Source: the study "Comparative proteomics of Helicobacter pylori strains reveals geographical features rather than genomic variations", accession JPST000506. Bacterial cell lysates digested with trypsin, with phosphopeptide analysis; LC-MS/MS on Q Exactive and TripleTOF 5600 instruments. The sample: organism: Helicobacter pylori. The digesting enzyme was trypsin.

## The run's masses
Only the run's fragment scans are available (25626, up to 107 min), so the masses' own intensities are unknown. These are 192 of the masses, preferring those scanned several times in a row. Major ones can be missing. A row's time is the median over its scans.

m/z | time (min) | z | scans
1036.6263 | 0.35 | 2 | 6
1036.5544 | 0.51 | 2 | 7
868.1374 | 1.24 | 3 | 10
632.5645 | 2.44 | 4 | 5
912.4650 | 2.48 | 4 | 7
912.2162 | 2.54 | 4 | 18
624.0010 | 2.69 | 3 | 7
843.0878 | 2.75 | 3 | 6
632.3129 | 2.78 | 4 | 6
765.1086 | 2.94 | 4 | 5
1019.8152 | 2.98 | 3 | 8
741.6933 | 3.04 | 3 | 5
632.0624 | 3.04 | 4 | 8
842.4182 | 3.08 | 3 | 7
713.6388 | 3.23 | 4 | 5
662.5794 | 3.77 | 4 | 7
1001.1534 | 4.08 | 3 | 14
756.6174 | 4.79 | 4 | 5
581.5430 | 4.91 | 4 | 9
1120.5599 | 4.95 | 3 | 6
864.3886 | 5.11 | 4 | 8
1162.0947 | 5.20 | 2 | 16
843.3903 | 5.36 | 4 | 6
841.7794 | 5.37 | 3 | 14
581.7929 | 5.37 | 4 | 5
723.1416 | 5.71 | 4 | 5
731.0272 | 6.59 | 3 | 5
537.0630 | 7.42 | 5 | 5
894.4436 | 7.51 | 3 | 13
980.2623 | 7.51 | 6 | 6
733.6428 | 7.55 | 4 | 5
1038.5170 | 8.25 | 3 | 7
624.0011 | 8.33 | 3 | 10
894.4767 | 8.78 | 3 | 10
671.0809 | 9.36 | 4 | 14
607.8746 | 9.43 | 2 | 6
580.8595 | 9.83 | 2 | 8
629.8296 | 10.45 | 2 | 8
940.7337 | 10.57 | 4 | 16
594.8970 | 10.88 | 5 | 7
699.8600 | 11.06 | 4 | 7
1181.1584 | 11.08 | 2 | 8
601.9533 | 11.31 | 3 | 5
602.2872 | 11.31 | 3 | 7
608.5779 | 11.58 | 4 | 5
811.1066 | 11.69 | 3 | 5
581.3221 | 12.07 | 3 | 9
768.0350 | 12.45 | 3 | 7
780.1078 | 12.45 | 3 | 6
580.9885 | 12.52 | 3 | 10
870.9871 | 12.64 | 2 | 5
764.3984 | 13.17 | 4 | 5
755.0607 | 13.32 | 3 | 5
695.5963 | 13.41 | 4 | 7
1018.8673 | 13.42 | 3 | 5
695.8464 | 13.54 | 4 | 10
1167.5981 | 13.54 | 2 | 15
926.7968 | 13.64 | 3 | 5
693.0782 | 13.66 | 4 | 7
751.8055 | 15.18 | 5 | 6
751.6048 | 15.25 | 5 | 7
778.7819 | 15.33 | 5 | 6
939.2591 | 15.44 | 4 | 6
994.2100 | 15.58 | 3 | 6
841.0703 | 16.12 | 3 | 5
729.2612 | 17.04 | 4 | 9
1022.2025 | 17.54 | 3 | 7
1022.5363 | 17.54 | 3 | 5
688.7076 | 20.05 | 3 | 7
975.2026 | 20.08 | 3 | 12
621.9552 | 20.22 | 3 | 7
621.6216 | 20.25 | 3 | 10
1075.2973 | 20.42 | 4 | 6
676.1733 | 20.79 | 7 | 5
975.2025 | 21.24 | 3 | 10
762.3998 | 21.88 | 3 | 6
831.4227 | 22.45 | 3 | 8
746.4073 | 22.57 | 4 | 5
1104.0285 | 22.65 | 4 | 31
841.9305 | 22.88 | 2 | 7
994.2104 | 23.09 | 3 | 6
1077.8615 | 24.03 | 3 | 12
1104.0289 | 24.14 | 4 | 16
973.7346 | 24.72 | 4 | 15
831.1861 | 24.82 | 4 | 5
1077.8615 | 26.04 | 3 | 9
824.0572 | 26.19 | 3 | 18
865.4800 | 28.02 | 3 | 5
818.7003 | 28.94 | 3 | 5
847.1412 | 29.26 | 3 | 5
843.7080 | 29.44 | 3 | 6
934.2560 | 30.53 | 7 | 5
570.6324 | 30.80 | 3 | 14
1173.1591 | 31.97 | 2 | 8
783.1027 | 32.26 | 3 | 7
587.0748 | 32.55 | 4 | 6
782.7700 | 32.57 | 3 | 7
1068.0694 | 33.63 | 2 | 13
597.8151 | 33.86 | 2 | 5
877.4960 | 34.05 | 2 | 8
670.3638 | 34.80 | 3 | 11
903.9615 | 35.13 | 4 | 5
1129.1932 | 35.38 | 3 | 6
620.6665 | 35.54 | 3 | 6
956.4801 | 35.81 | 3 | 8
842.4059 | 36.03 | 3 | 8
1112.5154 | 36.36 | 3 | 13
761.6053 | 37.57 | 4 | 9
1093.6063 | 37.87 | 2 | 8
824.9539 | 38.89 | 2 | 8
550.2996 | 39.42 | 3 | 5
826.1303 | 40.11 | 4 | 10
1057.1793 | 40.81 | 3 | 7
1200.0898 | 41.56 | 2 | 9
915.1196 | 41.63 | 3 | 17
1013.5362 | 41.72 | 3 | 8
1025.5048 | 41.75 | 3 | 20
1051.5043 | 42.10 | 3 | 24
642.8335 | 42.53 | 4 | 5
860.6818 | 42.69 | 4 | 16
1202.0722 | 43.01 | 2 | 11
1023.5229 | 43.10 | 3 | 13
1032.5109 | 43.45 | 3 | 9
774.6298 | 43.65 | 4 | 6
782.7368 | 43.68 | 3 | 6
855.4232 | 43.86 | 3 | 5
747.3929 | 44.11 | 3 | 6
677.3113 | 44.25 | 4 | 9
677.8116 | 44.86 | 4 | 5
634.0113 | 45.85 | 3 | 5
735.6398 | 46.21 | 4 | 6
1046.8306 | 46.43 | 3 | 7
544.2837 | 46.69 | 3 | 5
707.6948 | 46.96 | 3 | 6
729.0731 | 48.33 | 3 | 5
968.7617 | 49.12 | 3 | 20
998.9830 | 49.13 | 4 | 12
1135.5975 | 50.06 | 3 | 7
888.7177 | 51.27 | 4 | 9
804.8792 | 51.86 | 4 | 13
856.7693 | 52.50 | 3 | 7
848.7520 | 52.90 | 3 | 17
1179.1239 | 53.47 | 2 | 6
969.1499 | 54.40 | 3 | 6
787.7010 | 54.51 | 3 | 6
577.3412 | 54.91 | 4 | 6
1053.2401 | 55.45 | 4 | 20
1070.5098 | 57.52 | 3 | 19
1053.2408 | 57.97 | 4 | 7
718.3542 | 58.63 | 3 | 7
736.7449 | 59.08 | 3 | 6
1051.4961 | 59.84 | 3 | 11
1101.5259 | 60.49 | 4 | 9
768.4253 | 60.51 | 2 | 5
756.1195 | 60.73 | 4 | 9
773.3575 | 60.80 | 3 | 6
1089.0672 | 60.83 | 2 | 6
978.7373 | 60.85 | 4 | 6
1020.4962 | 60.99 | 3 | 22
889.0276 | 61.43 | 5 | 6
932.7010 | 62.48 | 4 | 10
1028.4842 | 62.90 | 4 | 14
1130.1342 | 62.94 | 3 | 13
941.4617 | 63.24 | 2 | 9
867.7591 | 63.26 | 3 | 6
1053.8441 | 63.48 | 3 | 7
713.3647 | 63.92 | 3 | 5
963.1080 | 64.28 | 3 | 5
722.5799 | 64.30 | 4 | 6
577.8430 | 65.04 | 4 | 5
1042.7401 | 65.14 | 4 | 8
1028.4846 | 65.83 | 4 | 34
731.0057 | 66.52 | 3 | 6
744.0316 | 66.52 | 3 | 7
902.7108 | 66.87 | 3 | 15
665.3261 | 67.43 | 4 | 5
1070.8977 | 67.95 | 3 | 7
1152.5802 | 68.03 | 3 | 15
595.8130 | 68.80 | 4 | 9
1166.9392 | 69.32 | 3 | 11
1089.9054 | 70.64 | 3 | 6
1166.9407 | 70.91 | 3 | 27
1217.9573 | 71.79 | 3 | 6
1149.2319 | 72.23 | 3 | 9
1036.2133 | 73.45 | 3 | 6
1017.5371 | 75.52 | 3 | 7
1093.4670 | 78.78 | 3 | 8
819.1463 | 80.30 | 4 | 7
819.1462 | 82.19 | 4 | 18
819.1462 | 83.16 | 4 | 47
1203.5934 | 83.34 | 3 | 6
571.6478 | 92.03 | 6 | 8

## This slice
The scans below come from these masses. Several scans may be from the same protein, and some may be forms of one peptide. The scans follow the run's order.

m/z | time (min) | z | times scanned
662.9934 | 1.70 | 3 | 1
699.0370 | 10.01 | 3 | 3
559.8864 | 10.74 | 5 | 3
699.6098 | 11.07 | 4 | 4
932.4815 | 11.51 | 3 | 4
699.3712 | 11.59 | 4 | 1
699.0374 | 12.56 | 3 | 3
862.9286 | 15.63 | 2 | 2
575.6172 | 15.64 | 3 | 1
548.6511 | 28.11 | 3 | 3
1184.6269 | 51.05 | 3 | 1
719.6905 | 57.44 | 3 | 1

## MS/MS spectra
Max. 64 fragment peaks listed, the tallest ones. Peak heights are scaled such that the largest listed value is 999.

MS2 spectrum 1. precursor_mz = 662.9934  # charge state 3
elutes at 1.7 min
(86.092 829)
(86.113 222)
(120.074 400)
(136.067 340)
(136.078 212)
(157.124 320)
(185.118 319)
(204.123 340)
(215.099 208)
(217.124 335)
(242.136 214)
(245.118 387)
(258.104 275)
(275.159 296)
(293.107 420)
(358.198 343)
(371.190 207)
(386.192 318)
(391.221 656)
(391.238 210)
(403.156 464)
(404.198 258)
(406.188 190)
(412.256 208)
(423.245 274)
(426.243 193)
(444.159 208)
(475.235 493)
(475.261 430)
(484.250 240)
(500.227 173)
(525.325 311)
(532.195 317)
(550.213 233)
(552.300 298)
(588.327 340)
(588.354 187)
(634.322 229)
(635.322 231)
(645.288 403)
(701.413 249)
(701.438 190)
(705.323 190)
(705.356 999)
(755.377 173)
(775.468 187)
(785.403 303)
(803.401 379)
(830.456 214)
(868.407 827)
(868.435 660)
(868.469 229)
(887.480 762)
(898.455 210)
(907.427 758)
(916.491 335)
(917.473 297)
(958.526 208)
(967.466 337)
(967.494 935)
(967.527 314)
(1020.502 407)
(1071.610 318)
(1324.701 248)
First choice: EQYEIPFIVYANEPFK - 0.99
Protein: Phosphoethanolamine transferase EptA (eptA, O24867)
Peak identities: 391.238 is y3 +PFK, 634.322 is y5 +NE, 705.356 is y6 +A, 868.407 is y7 +Y, 967.494 is y8 +V, 484.250 is y8 2+, 1324.701 is y11 +PFI, 258.104 is b2 +EQ, 550.213 is b4 +YE, 907.427 is b7 +IPF, 1020.502 is b8 +I, 475.235 is y8-H2O 2+, 403.156 is b3-H2O, 532.195 is b4-H2O, 645.288 is b5-H2O, 136.078 is Imm-Y

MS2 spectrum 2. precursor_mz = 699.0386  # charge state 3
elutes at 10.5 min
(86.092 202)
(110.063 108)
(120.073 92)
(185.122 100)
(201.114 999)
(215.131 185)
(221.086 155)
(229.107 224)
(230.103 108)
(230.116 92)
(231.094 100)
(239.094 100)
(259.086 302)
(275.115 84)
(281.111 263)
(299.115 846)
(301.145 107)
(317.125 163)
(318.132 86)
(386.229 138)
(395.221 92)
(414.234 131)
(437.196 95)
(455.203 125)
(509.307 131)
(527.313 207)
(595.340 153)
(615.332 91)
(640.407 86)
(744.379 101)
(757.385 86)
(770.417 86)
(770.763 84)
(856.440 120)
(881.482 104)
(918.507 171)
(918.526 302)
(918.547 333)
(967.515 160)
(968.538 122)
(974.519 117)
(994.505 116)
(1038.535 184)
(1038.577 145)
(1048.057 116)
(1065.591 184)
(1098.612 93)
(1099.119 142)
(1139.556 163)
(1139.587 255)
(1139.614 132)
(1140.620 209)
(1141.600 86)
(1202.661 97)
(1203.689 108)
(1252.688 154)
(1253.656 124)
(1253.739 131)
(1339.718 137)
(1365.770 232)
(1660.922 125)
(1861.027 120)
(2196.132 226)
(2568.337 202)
First choice: FSSLHALHHFPLYIEGVK - 0.85
Protein: Large ribosomal subunit protein uL15 (rplO, A0A0M8NWS3)
Peak identities: 918.526 is y8, 1065.591 is y9 +F, 1202.661 is y10 +H, 1339.718 is y11 +H, 1660.922 is y14 +HAL, 1861.027 is y16 +SL, 974.519 is y17 2+ +S, 414.234 is y4-H2O, 527.313 is y5-H2O, 1048.057 is prec 2+

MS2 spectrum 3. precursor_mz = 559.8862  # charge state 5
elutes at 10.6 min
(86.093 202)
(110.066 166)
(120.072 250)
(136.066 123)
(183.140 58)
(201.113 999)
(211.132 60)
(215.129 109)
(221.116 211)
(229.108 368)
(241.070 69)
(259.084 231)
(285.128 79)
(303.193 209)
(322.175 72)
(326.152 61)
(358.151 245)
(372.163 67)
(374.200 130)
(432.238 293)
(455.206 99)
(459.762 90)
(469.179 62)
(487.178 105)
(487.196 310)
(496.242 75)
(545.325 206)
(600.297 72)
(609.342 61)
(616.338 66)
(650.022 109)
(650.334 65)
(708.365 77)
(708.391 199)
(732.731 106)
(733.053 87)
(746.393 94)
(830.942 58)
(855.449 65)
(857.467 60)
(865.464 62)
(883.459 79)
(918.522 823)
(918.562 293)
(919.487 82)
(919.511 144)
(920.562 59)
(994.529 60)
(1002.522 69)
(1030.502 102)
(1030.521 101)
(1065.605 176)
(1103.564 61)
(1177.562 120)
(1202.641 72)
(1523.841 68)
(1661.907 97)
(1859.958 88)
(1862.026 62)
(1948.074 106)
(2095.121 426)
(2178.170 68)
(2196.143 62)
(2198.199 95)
Relative to scan 2, this peptide measures about 700.30 Da heavier. The peaks in common include scan 2's y8, y9 and y10.
First choice: N(+0.98)LEEITFSSLHALHHFPLYIEGVK - 0.95
Protein: Large ribosomal subunit protein uL15 (rplO, A0A0M8NWS3)
Peak identities: 432.238 is y4, 545.325 is y5 +I, 708.391 is y6 +Y, 918.522 is y8 +PL, 459.762 is y8 2+, 1065.605 is y9 +F, 1202.641 is y10 +H, 1523.841 is y13 +ALH, 830.942 is y14 2+ +H, 1948.074 is y17 +SSL, 650.022 is y17 3+, 2095.121 is y18 +F, 2196.143 is y19 +T, 732.731 is y19 3+, 487.196 is b4, 600.297 is b5 +I, 2178.170 is y19-H2O, 86.093 is Imm-L/I

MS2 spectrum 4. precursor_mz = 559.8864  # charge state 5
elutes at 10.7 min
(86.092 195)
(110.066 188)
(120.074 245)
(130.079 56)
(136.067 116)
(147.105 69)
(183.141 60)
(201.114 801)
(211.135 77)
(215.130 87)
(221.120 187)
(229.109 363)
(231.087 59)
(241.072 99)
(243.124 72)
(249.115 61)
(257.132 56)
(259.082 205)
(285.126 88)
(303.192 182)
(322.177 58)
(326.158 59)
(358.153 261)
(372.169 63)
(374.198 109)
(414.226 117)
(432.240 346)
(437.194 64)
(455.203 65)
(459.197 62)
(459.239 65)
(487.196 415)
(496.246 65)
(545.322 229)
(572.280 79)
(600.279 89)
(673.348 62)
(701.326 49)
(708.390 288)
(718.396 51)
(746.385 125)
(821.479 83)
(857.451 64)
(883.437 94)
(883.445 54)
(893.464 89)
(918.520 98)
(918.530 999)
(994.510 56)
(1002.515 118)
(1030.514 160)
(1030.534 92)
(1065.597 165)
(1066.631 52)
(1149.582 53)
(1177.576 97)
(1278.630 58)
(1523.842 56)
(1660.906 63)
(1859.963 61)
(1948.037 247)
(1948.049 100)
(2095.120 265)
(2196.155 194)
The same precursor as scan 3 and at about the same time. Recurring here: scan 3's y5, y6, y8, y9, y13, y17, y18 and y19.
First choice: N(+0.98)LEEITFSSLHALHHFPLYIEGVK - 0.95
Protein: Large ribosomal subunit protein uL15 (rplO, A0A0M8NWS3)
Peak identities: 432.240 is y4, 545.322 is y5 +I, 708.390 is y6 +Y, 821.479 is y7 +L, 918.530 is y8 +P, 1065.597 is y9 +F, 1523.842 is y13, 1660.906 is y14 +H, 1948.049 is y17 +SSL, 2095.120 is y18 +F, 2196.155 is y19 +T, 487.196 is b4, 600.279 is b5 +I, 701.326 is b6 +T, 718.396 is y12-NH3 2+

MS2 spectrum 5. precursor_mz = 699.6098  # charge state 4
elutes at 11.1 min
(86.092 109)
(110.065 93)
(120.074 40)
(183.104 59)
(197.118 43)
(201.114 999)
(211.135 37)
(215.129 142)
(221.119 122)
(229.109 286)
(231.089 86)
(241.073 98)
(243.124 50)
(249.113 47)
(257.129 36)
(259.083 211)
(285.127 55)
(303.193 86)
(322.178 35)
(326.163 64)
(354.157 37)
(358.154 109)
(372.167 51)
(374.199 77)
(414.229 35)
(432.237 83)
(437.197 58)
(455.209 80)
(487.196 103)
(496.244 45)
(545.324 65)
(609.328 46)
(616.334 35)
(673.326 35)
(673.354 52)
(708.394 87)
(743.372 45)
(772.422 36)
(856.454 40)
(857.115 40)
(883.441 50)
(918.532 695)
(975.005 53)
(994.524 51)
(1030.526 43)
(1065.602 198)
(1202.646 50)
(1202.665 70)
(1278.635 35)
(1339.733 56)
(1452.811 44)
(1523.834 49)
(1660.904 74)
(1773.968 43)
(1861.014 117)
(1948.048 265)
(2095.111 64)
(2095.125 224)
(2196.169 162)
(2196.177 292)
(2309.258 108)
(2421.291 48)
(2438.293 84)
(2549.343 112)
The same neutral mass as scan 4, in a different charge state and at about the same time. The peaks in common include scan 4's y6, y8, y9, y13, y14, y17, y18 and y19.
First choice: N(+0.98)LEEITFSSLHALHHFPLYIEGVK - 0.65; NLEEITFSSLHALHHFPLYIEGVK isolated at M+1 - 0.25
The 1 Da shift has two readings: isotope or deamidation.
Protein: Large ribosomal subunit protein uL15 (rplO, A0A0M8NWS3)
Peak identities under the best match: 432.237 is y4, 545.324 is y5 +I, 708.394 is y6 +Y, 918.532 is y8 +PL, 1065.602 is y9 +F, 1202.665 is y10 +H, 1339.733 is y11 +H, 1452.811 is y12 +L, 1523.834 is y13 +A, 1660.904 is y14 +H, 1773.968 is y15 +L, 1861.014 is y16 +S, 1948.048 is y17 +S, 2095.111 is y18 +F, 2196.169 is y19 +T, 2309.258 is y20 +I, 2438.293 is y21 +E, 856.454 is y22 3+ +E, 487.196 is b4, 414.229 is y4-H2O, 2421.291 is y21-NH3, 2549.343 is y22-H2O, 616.334 is int PLYIE, 673.354 is int PLYIEG

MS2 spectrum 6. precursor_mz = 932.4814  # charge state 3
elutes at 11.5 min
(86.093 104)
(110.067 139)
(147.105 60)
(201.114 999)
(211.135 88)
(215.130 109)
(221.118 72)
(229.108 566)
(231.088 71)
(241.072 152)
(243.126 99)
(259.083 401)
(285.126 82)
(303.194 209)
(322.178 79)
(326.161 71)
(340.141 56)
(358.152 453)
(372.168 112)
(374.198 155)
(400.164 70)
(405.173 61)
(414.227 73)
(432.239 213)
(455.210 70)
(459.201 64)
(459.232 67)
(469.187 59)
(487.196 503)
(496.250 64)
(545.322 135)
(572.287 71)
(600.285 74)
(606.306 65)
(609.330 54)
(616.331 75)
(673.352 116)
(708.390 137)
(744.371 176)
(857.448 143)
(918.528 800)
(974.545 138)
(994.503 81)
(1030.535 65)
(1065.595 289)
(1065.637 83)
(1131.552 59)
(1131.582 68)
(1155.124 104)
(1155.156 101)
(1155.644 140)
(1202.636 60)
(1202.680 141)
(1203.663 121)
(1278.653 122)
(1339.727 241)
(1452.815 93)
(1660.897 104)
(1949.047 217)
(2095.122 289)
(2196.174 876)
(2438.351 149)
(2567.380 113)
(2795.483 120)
The same neutral mass as scan 4, in a different charge state. The peaks in common include that scan's y4, y5, y6, y8, y9, y14, y18 and y19.
First choice: N(+0.98)LEEITFSSLHALHHFPLYIEGVK - 0.90
Protein: Large ribosomal subunit protein uL15 (rplO, A0A0M8NWS3)
Peak identities: 432.239 is y4, 545.322 is y5 +I, 708.390 is y6 +Y, 918.528 is y8 +PL, 1065.595 is y9 +F, 1202.636 is y10 +H, 1339.727 is y11 +H, 1452.815 is y12 +L, 1660.897 is y14 +HA, 974.545 is y17 2+ +SSL, 2095.122 is y18 +F, 2196.174 is y19 +T, 1155.124 is y20 2+ +I, 2567.380 is y22 +EE, 487.196 is b4, 600.285 is b5 +I, 414.227 is y4-H2O, 469.187 is b4-H2O, 616.331 is int PLYIE, 673.352 is int PLYIEG

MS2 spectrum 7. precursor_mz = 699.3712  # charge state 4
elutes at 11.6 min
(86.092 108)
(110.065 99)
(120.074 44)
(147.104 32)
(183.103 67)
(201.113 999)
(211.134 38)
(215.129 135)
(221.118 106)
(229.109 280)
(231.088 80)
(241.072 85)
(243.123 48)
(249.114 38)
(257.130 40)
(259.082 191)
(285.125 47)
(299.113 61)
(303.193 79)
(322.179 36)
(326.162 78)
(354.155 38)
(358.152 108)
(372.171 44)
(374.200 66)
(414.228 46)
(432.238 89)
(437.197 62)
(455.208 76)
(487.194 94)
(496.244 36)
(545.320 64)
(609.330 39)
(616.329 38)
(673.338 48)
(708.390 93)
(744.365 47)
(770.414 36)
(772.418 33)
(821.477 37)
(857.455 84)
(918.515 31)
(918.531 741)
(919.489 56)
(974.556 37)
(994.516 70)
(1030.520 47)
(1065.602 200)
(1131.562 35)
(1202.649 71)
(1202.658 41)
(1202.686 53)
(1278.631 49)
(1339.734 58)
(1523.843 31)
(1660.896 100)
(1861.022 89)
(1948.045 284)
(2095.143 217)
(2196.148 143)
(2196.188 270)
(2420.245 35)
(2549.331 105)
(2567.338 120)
Compared with scan 3, the neutral mass is about 0.94 Da lighter. Shared peaks include that scan's y6, y8, y9, y10, y13, y17, y18 and y19.
First choice: NLEEITFSSLHALHHFPLYIEGVK - 0.99
Protein: Large ribosomal subunit protein uL15 (rplO, A0A0M8NWS3)
Peak identities: 432.238 is y4, 545.320 is y5 +I, 708.390 is y6 +Y, 821.477 is y7 +L, 918.531 is y8 +P, 1065.602 is y9 +F, 1202.658 is y10 +H, 1339.734 is y11 +H, 1523.843 is y13 +AL, 1660.896 is y14 +H, 1861.022 is y16 +SL, 1948.045 is y17 +S, 2095.143 is y18 +F, 2196.148 is y19 +T, 770.414 is y20 3+ +I, 2567.338 is y22 +EE, 2549.331 is b22, 414.228 is y4-H2O, 2420.245 is y21-H2O

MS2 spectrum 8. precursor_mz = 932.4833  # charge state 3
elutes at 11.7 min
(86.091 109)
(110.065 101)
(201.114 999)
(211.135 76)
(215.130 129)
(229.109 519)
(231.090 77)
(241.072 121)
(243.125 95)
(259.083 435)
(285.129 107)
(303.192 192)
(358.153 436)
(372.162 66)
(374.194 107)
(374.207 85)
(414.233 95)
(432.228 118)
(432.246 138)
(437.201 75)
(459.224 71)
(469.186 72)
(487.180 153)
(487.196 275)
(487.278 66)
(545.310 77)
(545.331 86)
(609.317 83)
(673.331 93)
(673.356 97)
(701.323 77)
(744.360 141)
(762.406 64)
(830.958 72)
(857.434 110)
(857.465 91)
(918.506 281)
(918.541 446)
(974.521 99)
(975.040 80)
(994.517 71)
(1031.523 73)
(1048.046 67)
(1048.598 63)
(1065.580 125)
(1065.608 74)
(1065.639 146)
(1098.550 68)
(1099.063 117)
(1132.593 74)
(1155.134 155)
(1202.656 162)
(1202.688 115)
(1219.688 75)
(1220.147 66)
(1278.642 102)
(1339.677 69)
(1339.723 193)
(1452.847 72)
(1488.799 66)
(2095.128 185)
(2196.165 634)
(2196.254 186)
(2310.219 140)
Same precursor as scan 6 and at about the same time. The peaks in common include that scan's y5, y8, y9, y10, y11, y18, y19 and y20 2+.
First choice: N(+0.98)LEEITFSSLHALHHFPLYIEGVK - 0.60; NLEEITFSSLHALHHFPLYIEGVK isolated at M+1 - 0.20
The 1 Da shift has two readings: isotope or deamidation.
Protein: Large ribosomal subunit protein uL15 (rplO, A0A0M8NWS3), if the peptide is right
Peak identities under the best match: 432.246 is y4, 545.331 is y5 +I, 918.541 is y8 +PLY, 1065.608 is y9 +F, 1202.656 is y10 +H, 1339.723 is y11 +H, 830.958 is y14 2+ +HAL, 974.521 is y17 2+ +SSL, 2095.128 is y18 +F, 1048.046 is y18 2+, 2196.165 is y19 +T, 1155.134 is y20 2+ +I, 487.196 is b4, 701.323 is b6 +IT, 414.233 is y4-H2O, 469.186 is b4-H2O, 374.207 is int PLY, 673.356 is int PLYIEG

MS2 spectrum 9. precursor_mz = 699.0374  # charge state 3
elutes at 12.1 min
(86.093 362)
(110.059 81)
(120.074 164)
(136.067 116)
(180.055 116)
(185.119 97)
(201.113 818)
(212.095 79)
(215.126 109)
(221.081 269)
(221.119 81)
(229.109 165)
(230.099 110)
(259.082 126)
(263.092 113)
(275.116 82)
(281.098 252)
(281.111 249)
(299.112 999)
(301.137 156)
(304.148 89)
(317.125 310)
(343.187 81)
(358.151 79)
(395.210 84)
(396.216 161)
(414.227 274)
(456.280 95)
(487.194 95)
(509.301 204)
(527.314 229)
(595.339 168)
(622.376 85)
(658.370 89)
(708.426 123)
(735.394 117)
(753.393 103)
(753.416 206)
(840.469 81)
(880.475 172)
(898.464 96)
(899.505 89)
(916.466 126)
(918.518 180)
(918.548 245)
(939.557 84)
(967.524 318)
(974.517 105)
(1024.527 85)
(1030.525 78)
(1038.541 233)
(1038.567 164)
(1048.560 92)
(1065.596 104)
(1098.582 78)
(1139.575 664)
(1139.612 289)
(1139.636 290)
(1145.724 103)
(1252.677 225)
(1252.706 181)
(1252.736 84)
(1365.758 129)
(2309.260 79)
First choice: FSSLHALHHFPLYIEGVK - 0.50; VKEVQGVLENTYTSMGIVK - 0.15
The fragments do not clearly separate these candidates.
Protein: Large ribosomal subunit protein uL15 (rplO, A0A0M8NWS3), if the peptide is right
Peak identities under the best match: 918.518 is y8, 1065.596 is y9 +F, 974.517 is y17 2+, 1030.525 is b9, 414.227 is y4-H2O, 527.314 is y5-H2O, 1048.560 is y9-NH3, 753.416 is y13-H2O 2+, 916.466 is b16-H2O 2+

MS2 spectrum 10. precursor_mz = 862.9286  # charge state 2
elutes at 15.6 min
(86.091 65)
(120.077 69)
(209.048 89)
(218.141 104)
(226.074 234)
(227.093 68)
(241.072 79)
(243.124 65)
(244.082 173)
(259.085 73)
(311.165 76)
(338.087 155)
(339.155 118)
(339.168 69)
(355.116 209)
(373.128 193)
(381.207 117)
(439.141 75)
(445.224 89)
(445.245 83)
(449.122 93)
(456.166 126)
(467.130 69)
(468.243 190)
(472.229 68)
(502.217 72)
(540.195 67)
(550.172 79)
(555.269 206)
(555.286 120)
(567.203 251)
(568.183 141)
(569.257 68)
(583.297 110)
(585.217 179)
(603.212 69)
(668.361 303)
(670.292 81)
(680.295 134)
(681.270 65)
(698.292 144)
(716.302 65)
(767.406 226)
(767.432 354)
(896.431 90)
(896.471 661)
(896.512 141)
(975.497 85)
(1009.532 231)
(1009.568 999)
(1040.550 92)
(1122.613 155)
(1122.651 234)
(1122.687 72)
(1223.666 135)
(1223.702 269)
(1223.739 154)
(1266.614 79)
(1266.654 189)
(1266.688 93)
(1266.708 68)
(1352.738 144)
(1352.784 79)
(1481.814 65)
First choice: ENEETIIEVLSSYAK - 0.75
Peak identities: 381.207 is y3 +YAK, 468.243 is y4 +S, 555.269 is y5 +S, 668.361 is y6 +L, 767.432 is y7 +V, 896.471 is y8 +E, 1009.568 is y9 +I, 1122.651 is y10 +I, 1223.702 is y11 +T, 1352.738 is y12 +E, 373.128 is b3 +ENE, 716.302 is b6 +ETI, 585.217 is b5-H2O, 698.292 is b6-H2O

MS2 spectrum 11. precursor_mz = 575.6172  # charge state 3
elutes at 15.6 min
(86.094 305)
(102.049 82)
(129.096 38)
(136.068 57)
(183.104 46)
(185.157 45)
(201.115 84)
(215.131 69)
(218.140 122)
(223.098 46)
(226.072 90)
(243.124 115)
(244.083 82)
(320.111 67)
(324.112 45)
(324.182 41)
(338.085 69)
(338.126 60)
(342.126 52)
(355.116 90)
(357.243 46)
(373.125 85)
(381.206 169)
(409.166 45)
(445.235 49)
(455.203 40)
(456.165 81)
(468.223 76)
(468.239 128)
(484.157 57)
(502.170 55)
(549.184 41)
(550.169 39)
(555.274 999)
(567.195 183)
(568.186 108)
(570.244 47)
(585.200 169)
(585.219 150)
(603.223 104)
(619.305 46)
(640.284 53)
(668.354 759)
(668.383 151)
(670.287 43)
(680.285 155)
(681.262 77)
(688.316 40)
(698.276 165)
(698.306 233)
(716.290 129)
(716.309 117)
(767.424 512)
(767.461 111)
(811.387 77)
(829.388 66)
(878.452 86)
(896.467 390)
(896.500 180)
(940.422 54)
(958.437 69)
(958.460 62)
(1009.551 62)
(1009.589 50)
First choice: ENEETIIEVLSSYAK - 0.75
Peak identities: 381.206 is y3 +YAK, 468.239 is y4 +S, 555.274 is y5 +S, 668.354 is y6 +L, 767.424 is y7 +V, 896.467 is y8 +E, 1009.551 is y9 +I, 502.170 is b4, 603.223 is b5 +T, 716.309 is b6 +I, 829.388 is b7 +I, 958.437 is b8 +E, 878.452 is y8-H2O, 355.116 is b3-H2O, 484.157 is b4-H2O, 585.219 is b5-H2O, 698.306 is b6-H2O, 811.387 is b7-H2O, 940.422 is b8-H2O, 409.166 is int SSYA, 86.094 is Imm-L/I

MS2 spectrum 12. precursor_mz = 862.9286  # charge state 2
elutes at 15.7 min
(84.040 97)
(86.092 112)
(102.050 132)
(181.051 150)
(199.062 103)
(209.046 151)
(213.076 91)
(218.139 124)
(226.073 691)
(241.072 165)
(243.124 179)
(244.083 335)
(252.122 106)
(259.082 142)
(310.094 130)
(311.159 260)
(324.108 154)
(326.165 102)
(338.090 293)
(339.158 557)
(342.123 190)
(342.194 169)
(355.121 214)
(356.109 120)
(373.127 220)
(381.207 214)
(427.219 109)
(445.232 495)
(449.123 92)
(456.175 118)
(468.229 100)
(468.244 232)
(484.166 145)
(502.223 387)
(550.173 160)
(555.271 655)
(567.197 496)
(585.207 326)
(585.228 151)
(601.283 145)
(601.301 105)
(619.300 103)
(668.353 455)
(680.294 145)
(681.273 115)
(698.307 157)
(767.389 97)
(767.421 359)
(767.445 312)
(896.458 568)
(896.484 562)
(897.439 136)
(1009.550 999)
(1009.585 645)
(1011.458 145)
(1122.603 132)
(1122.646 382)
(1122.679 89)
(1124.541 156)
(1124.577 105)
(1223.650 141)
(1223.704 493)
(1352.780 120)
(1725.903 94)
First choice: ENEETIIEVLSSYAK - 0.75
Peak identities: 381.207 is y3 +YAK, 468.244 is y4 +S, 555.271 is y5 +S, 668.353 is y6 +L, 767.421 is y7 +V, 896.484 is y8 +E, 1009.550 is y9 +I, 1122.646 is y10 +I, 1223.704 is y11 +T, 373.127 is b3 +ENE, 355.121 is b3-H2O, 356.109 is b3-NH3, 484.166 is b4-H2O, 585.207 is b5-H2O, 698.307 is b6-H2O

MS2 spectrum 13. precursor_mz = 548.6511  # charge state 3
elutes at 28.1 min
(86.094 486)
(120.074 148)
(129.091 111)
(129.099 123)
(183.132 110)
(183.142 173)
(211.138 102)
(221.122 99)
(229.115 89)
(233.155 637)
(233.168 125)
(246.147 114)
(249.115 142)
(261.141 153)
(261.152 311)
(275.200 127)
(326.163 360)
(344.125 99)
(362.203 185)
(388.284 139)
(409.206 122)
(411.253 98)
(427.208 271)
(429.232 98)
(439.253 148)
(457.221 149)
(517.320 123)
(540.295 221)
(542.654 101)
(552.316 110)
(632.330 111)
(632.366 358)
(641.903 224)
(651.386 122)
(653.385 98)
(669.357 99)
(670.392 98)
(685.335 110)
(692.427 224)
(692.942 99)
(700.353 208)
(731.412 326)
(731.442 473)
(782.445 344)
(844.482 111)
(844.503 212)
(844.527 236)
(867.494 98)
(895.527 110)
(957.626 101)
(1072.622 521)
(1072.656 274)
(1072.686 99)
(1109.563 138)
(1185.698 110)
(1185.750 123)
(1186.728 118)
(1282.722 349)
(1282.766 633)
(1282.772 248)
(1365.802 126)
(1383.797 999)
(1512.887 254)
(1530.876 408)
First choice: IFTPIDIIVDEIKK - 0.99
Protein: DUF3971 domain-containing protein (F7218_05790, A0A7K1P0Y6)
Peak identities: 632.366 is y5, 731.442 is y6 +V, 844.503 is y7 +I, 1072.622 is y9 +DI, 1185.698 is y10 +I, 1282.766 is y11 +P, 1383.797 is y12 +T, 1530.876 is y13 +F, 362.203 is b3 +IFT, 1365.802 is y12-H2O, 1512.887 is y13-H2O, 669.357 is b6-H2O, 782.445 is b7-H2O, 895.527 is b8-H2O, 233.168 is a2, 542.654 is prec-H2O 3+, 439.253 is int PIDI, 86.094 is Imm-L/I

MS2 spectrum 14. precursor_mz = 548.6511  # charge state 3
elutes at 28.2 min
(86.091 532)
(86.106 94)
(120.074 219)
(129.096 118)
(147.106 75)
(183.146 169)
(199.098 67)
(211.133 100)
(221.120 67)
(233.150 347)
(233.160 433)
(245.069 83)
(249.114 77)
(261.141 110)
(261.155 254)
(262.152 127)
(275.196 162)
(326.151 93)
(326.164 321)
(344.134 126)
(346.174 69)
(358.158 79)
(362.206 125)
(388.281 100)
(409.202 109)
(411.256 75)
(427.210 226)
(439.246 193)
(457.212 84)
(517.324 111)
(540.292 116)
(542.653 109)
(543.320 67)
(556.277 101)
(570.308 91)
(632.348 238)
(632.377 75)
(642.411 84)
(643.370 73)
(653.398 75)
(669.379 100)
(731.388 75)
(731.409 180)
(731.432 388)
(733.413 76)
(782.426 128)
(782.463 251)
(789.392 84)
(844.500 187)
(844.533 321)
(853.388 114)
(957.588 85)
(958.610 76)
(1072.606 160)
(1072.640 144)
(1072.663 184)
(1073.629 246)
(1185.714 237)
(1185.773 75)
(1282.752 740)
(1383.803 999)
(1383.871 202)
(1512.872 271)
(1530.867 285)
Same precursor as scan 13 and at about the same time. Shared peaks include that scan's b3, y6, y7, y9, y10, y11, y12 and y13.
First choice: IFTPIDIIVDEIKK - 0.99
Protein: DUF3971 domain-containing protein (F7218_05790, A0A7K1P0Y6)
Peak identities: 517.324 is y4, 632.348 is y5 +D, 731.432 is y6 +V, 844.500 is y7 +I, 957.588 is y8 +I, 1072.640 is y9 +D, 1185.714 is y10 +I, 1282.752 is y11 +P, 1383.803 is y12 +T, 1530.867 is y13 +F, 261.155 is b2 +IF, 362.206 is b3 +T, 1512.872 is y13-H2O, 782.426 is b7-H2O, 233.160 is a2, 542.653 is prec-H2O 3+, 346.174 is int FTP, 358.158 is int DEI

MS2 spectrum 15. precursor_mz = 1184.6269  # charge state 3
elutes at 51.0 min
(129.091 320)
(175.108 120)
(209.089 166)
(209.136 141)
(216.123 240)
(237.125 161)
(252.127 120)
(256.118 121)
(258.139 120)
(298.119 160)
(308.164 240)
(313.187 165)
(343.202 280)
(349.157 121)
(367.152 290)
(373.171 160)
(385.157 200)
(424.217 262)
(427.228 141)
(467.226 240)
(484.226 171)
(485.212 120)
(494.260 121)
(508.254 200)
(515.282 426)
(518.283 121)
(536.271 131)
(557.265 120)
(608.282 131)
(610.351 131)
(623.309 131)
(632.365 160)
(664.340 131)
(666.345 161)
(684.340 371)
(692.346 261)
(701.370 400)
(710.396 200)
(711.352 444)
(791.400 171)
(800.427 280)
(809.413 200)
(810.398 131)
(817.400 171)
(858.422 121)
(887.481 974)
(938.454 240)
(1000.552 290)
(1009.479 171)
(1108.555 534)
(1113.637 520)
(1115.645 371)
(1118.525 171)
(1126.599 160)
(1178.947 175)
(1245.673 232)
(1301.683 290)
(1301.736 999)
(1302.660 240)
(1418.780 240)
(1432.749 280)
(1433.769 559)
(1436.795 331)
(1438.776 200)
First choice: ESVSVAHVEAVSKLPSKEELMGMLLSVWTAPAR - 0.90
Protein: Large ribosomal subunit protein uL10 (rplJ, P56036)
Peak identities: 343.202 is y3 +PAR, 701.370 is y6 +WTA, 800.427 is y7 +V, 887.481 is y8 +S, 1000.552 is y9 +L, 1113.637 is y10 +L, 1301.683 is y12 +GM, 1432.749 is y13 +M, 809.413 is b8, 938.454 is b9 +E, 1009.479 is b10 +A, 1108.555 is b11 +V, 1436.795 is b14 +SKL, 684.340 is y6-NH3, 692.346 is b7-H2O, 791.400 is b8-H2O, 1418.780 is b14-H2O, 1178.947 is prec-NH3 3+, 313.187 is int PSK

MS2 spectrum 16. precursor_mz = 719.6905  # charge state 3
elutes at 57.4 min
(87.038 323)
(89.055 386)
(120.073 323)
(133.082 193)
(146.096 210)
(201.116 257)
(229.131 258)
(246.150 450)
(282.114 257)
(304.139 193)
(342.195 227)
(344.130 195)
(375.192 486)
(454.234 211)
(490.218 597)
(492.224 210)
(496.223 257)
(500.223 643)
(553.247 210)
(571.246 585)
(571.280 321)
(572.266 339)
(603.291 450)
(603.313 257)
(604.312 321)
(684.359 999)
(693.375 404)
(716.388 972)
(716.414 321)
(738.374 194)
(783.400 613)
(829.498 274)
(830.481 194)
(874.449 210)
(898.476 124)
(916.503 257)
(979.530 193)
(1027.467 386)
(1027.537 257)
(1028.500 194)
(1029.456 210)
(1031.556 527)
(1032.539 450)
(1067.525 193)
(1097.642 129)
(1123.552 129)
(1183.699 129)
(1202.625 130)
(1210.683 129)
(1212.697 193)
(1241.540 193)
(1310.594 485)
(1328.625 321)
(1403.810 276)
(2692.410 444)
First choice: (+57.02)-SHAFAIVDEVDSILIDEAR - 0.50; SH(+57.02)AFAIVDEVDSILIDEAR - 0.20
The site of the modification is ambiguous.
Protein: Protein translocase subunit SecA (secA, O25475), if the peptide is right
Peak identities under the best match: 246.150 is y2 +AR, 375.192 is y3 +E, 490.218 is y4 +D, 603.313 is y5 +I, 716.388 is y6 +L, 916.503 is y8 +SI, 1031.556 is y9 +D, 282.114 is b2 +(+57.02)-SH, 500.223 is b4 +AF, 684.359 is b6 +AI, 783.400 is b7 +V, 1027.467 is b9 +DE, 1328.625 is b12 +VDS, 229.131 is y2-NH3, 898.476 is y8-H2O, 553.247 is b5-H2O, 1310.594 is b12-H2O

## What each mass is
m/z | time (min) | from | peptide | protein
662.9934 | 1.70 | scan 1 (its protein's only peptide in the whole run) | EQYEIPFIVYANEPFK | eptA (rests on one peptide)
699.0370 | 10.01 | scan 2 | FSSLHALHHFPLYIEGVK | rplO
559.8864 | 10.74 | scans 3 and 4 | N(+0.98)LEEITFSSLHALHHFPLYIEGVK | rplO
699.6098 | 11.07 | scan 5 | N(+0.98)LEEITFSSLHALHHFPLYIEGVK (uncertain) | rplO
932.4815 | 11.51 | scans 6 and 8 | N(+0.98)LEEITFSSLHALHHFPLYIEGVK | rplO
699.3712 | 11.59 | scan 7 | NLEEITFSSLHALHHFPLYIEGVK | rplO
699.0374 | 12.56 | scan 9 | FSSLHALHHFPLYIEGVK (only a guess) | rplO, if the peptide is right
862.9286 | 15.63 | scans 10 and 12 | ENEETIIEVLSSYAK (uncertain) | -
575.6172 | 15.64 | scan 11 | ENEETIIEVLSSYAK (uncertain) | -
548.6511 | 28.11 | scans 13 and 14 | IFTPIDIIVDEIKK | DUF3971 domain-containing protein (A0A7K1P0Y6)
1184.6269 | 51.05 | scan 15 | ESVSVAHVEAVSKLPSKEELMGMLLSVWTAPAR | rplJ
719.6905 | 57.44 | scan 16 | (+57.02)-SHAFAIVDEVDSILIDEAR (uncertain) | secA, if the peptide is right

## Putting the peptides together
- Scans 2, 3, 4, 5, 6 and 7: 2 peptides of Large ribosomal subunit protein uL15 (rplO, A0A0M8NWS3). These scans cover residues 86-109 of its 133 residues. Scans 8 and 9 may belong here too.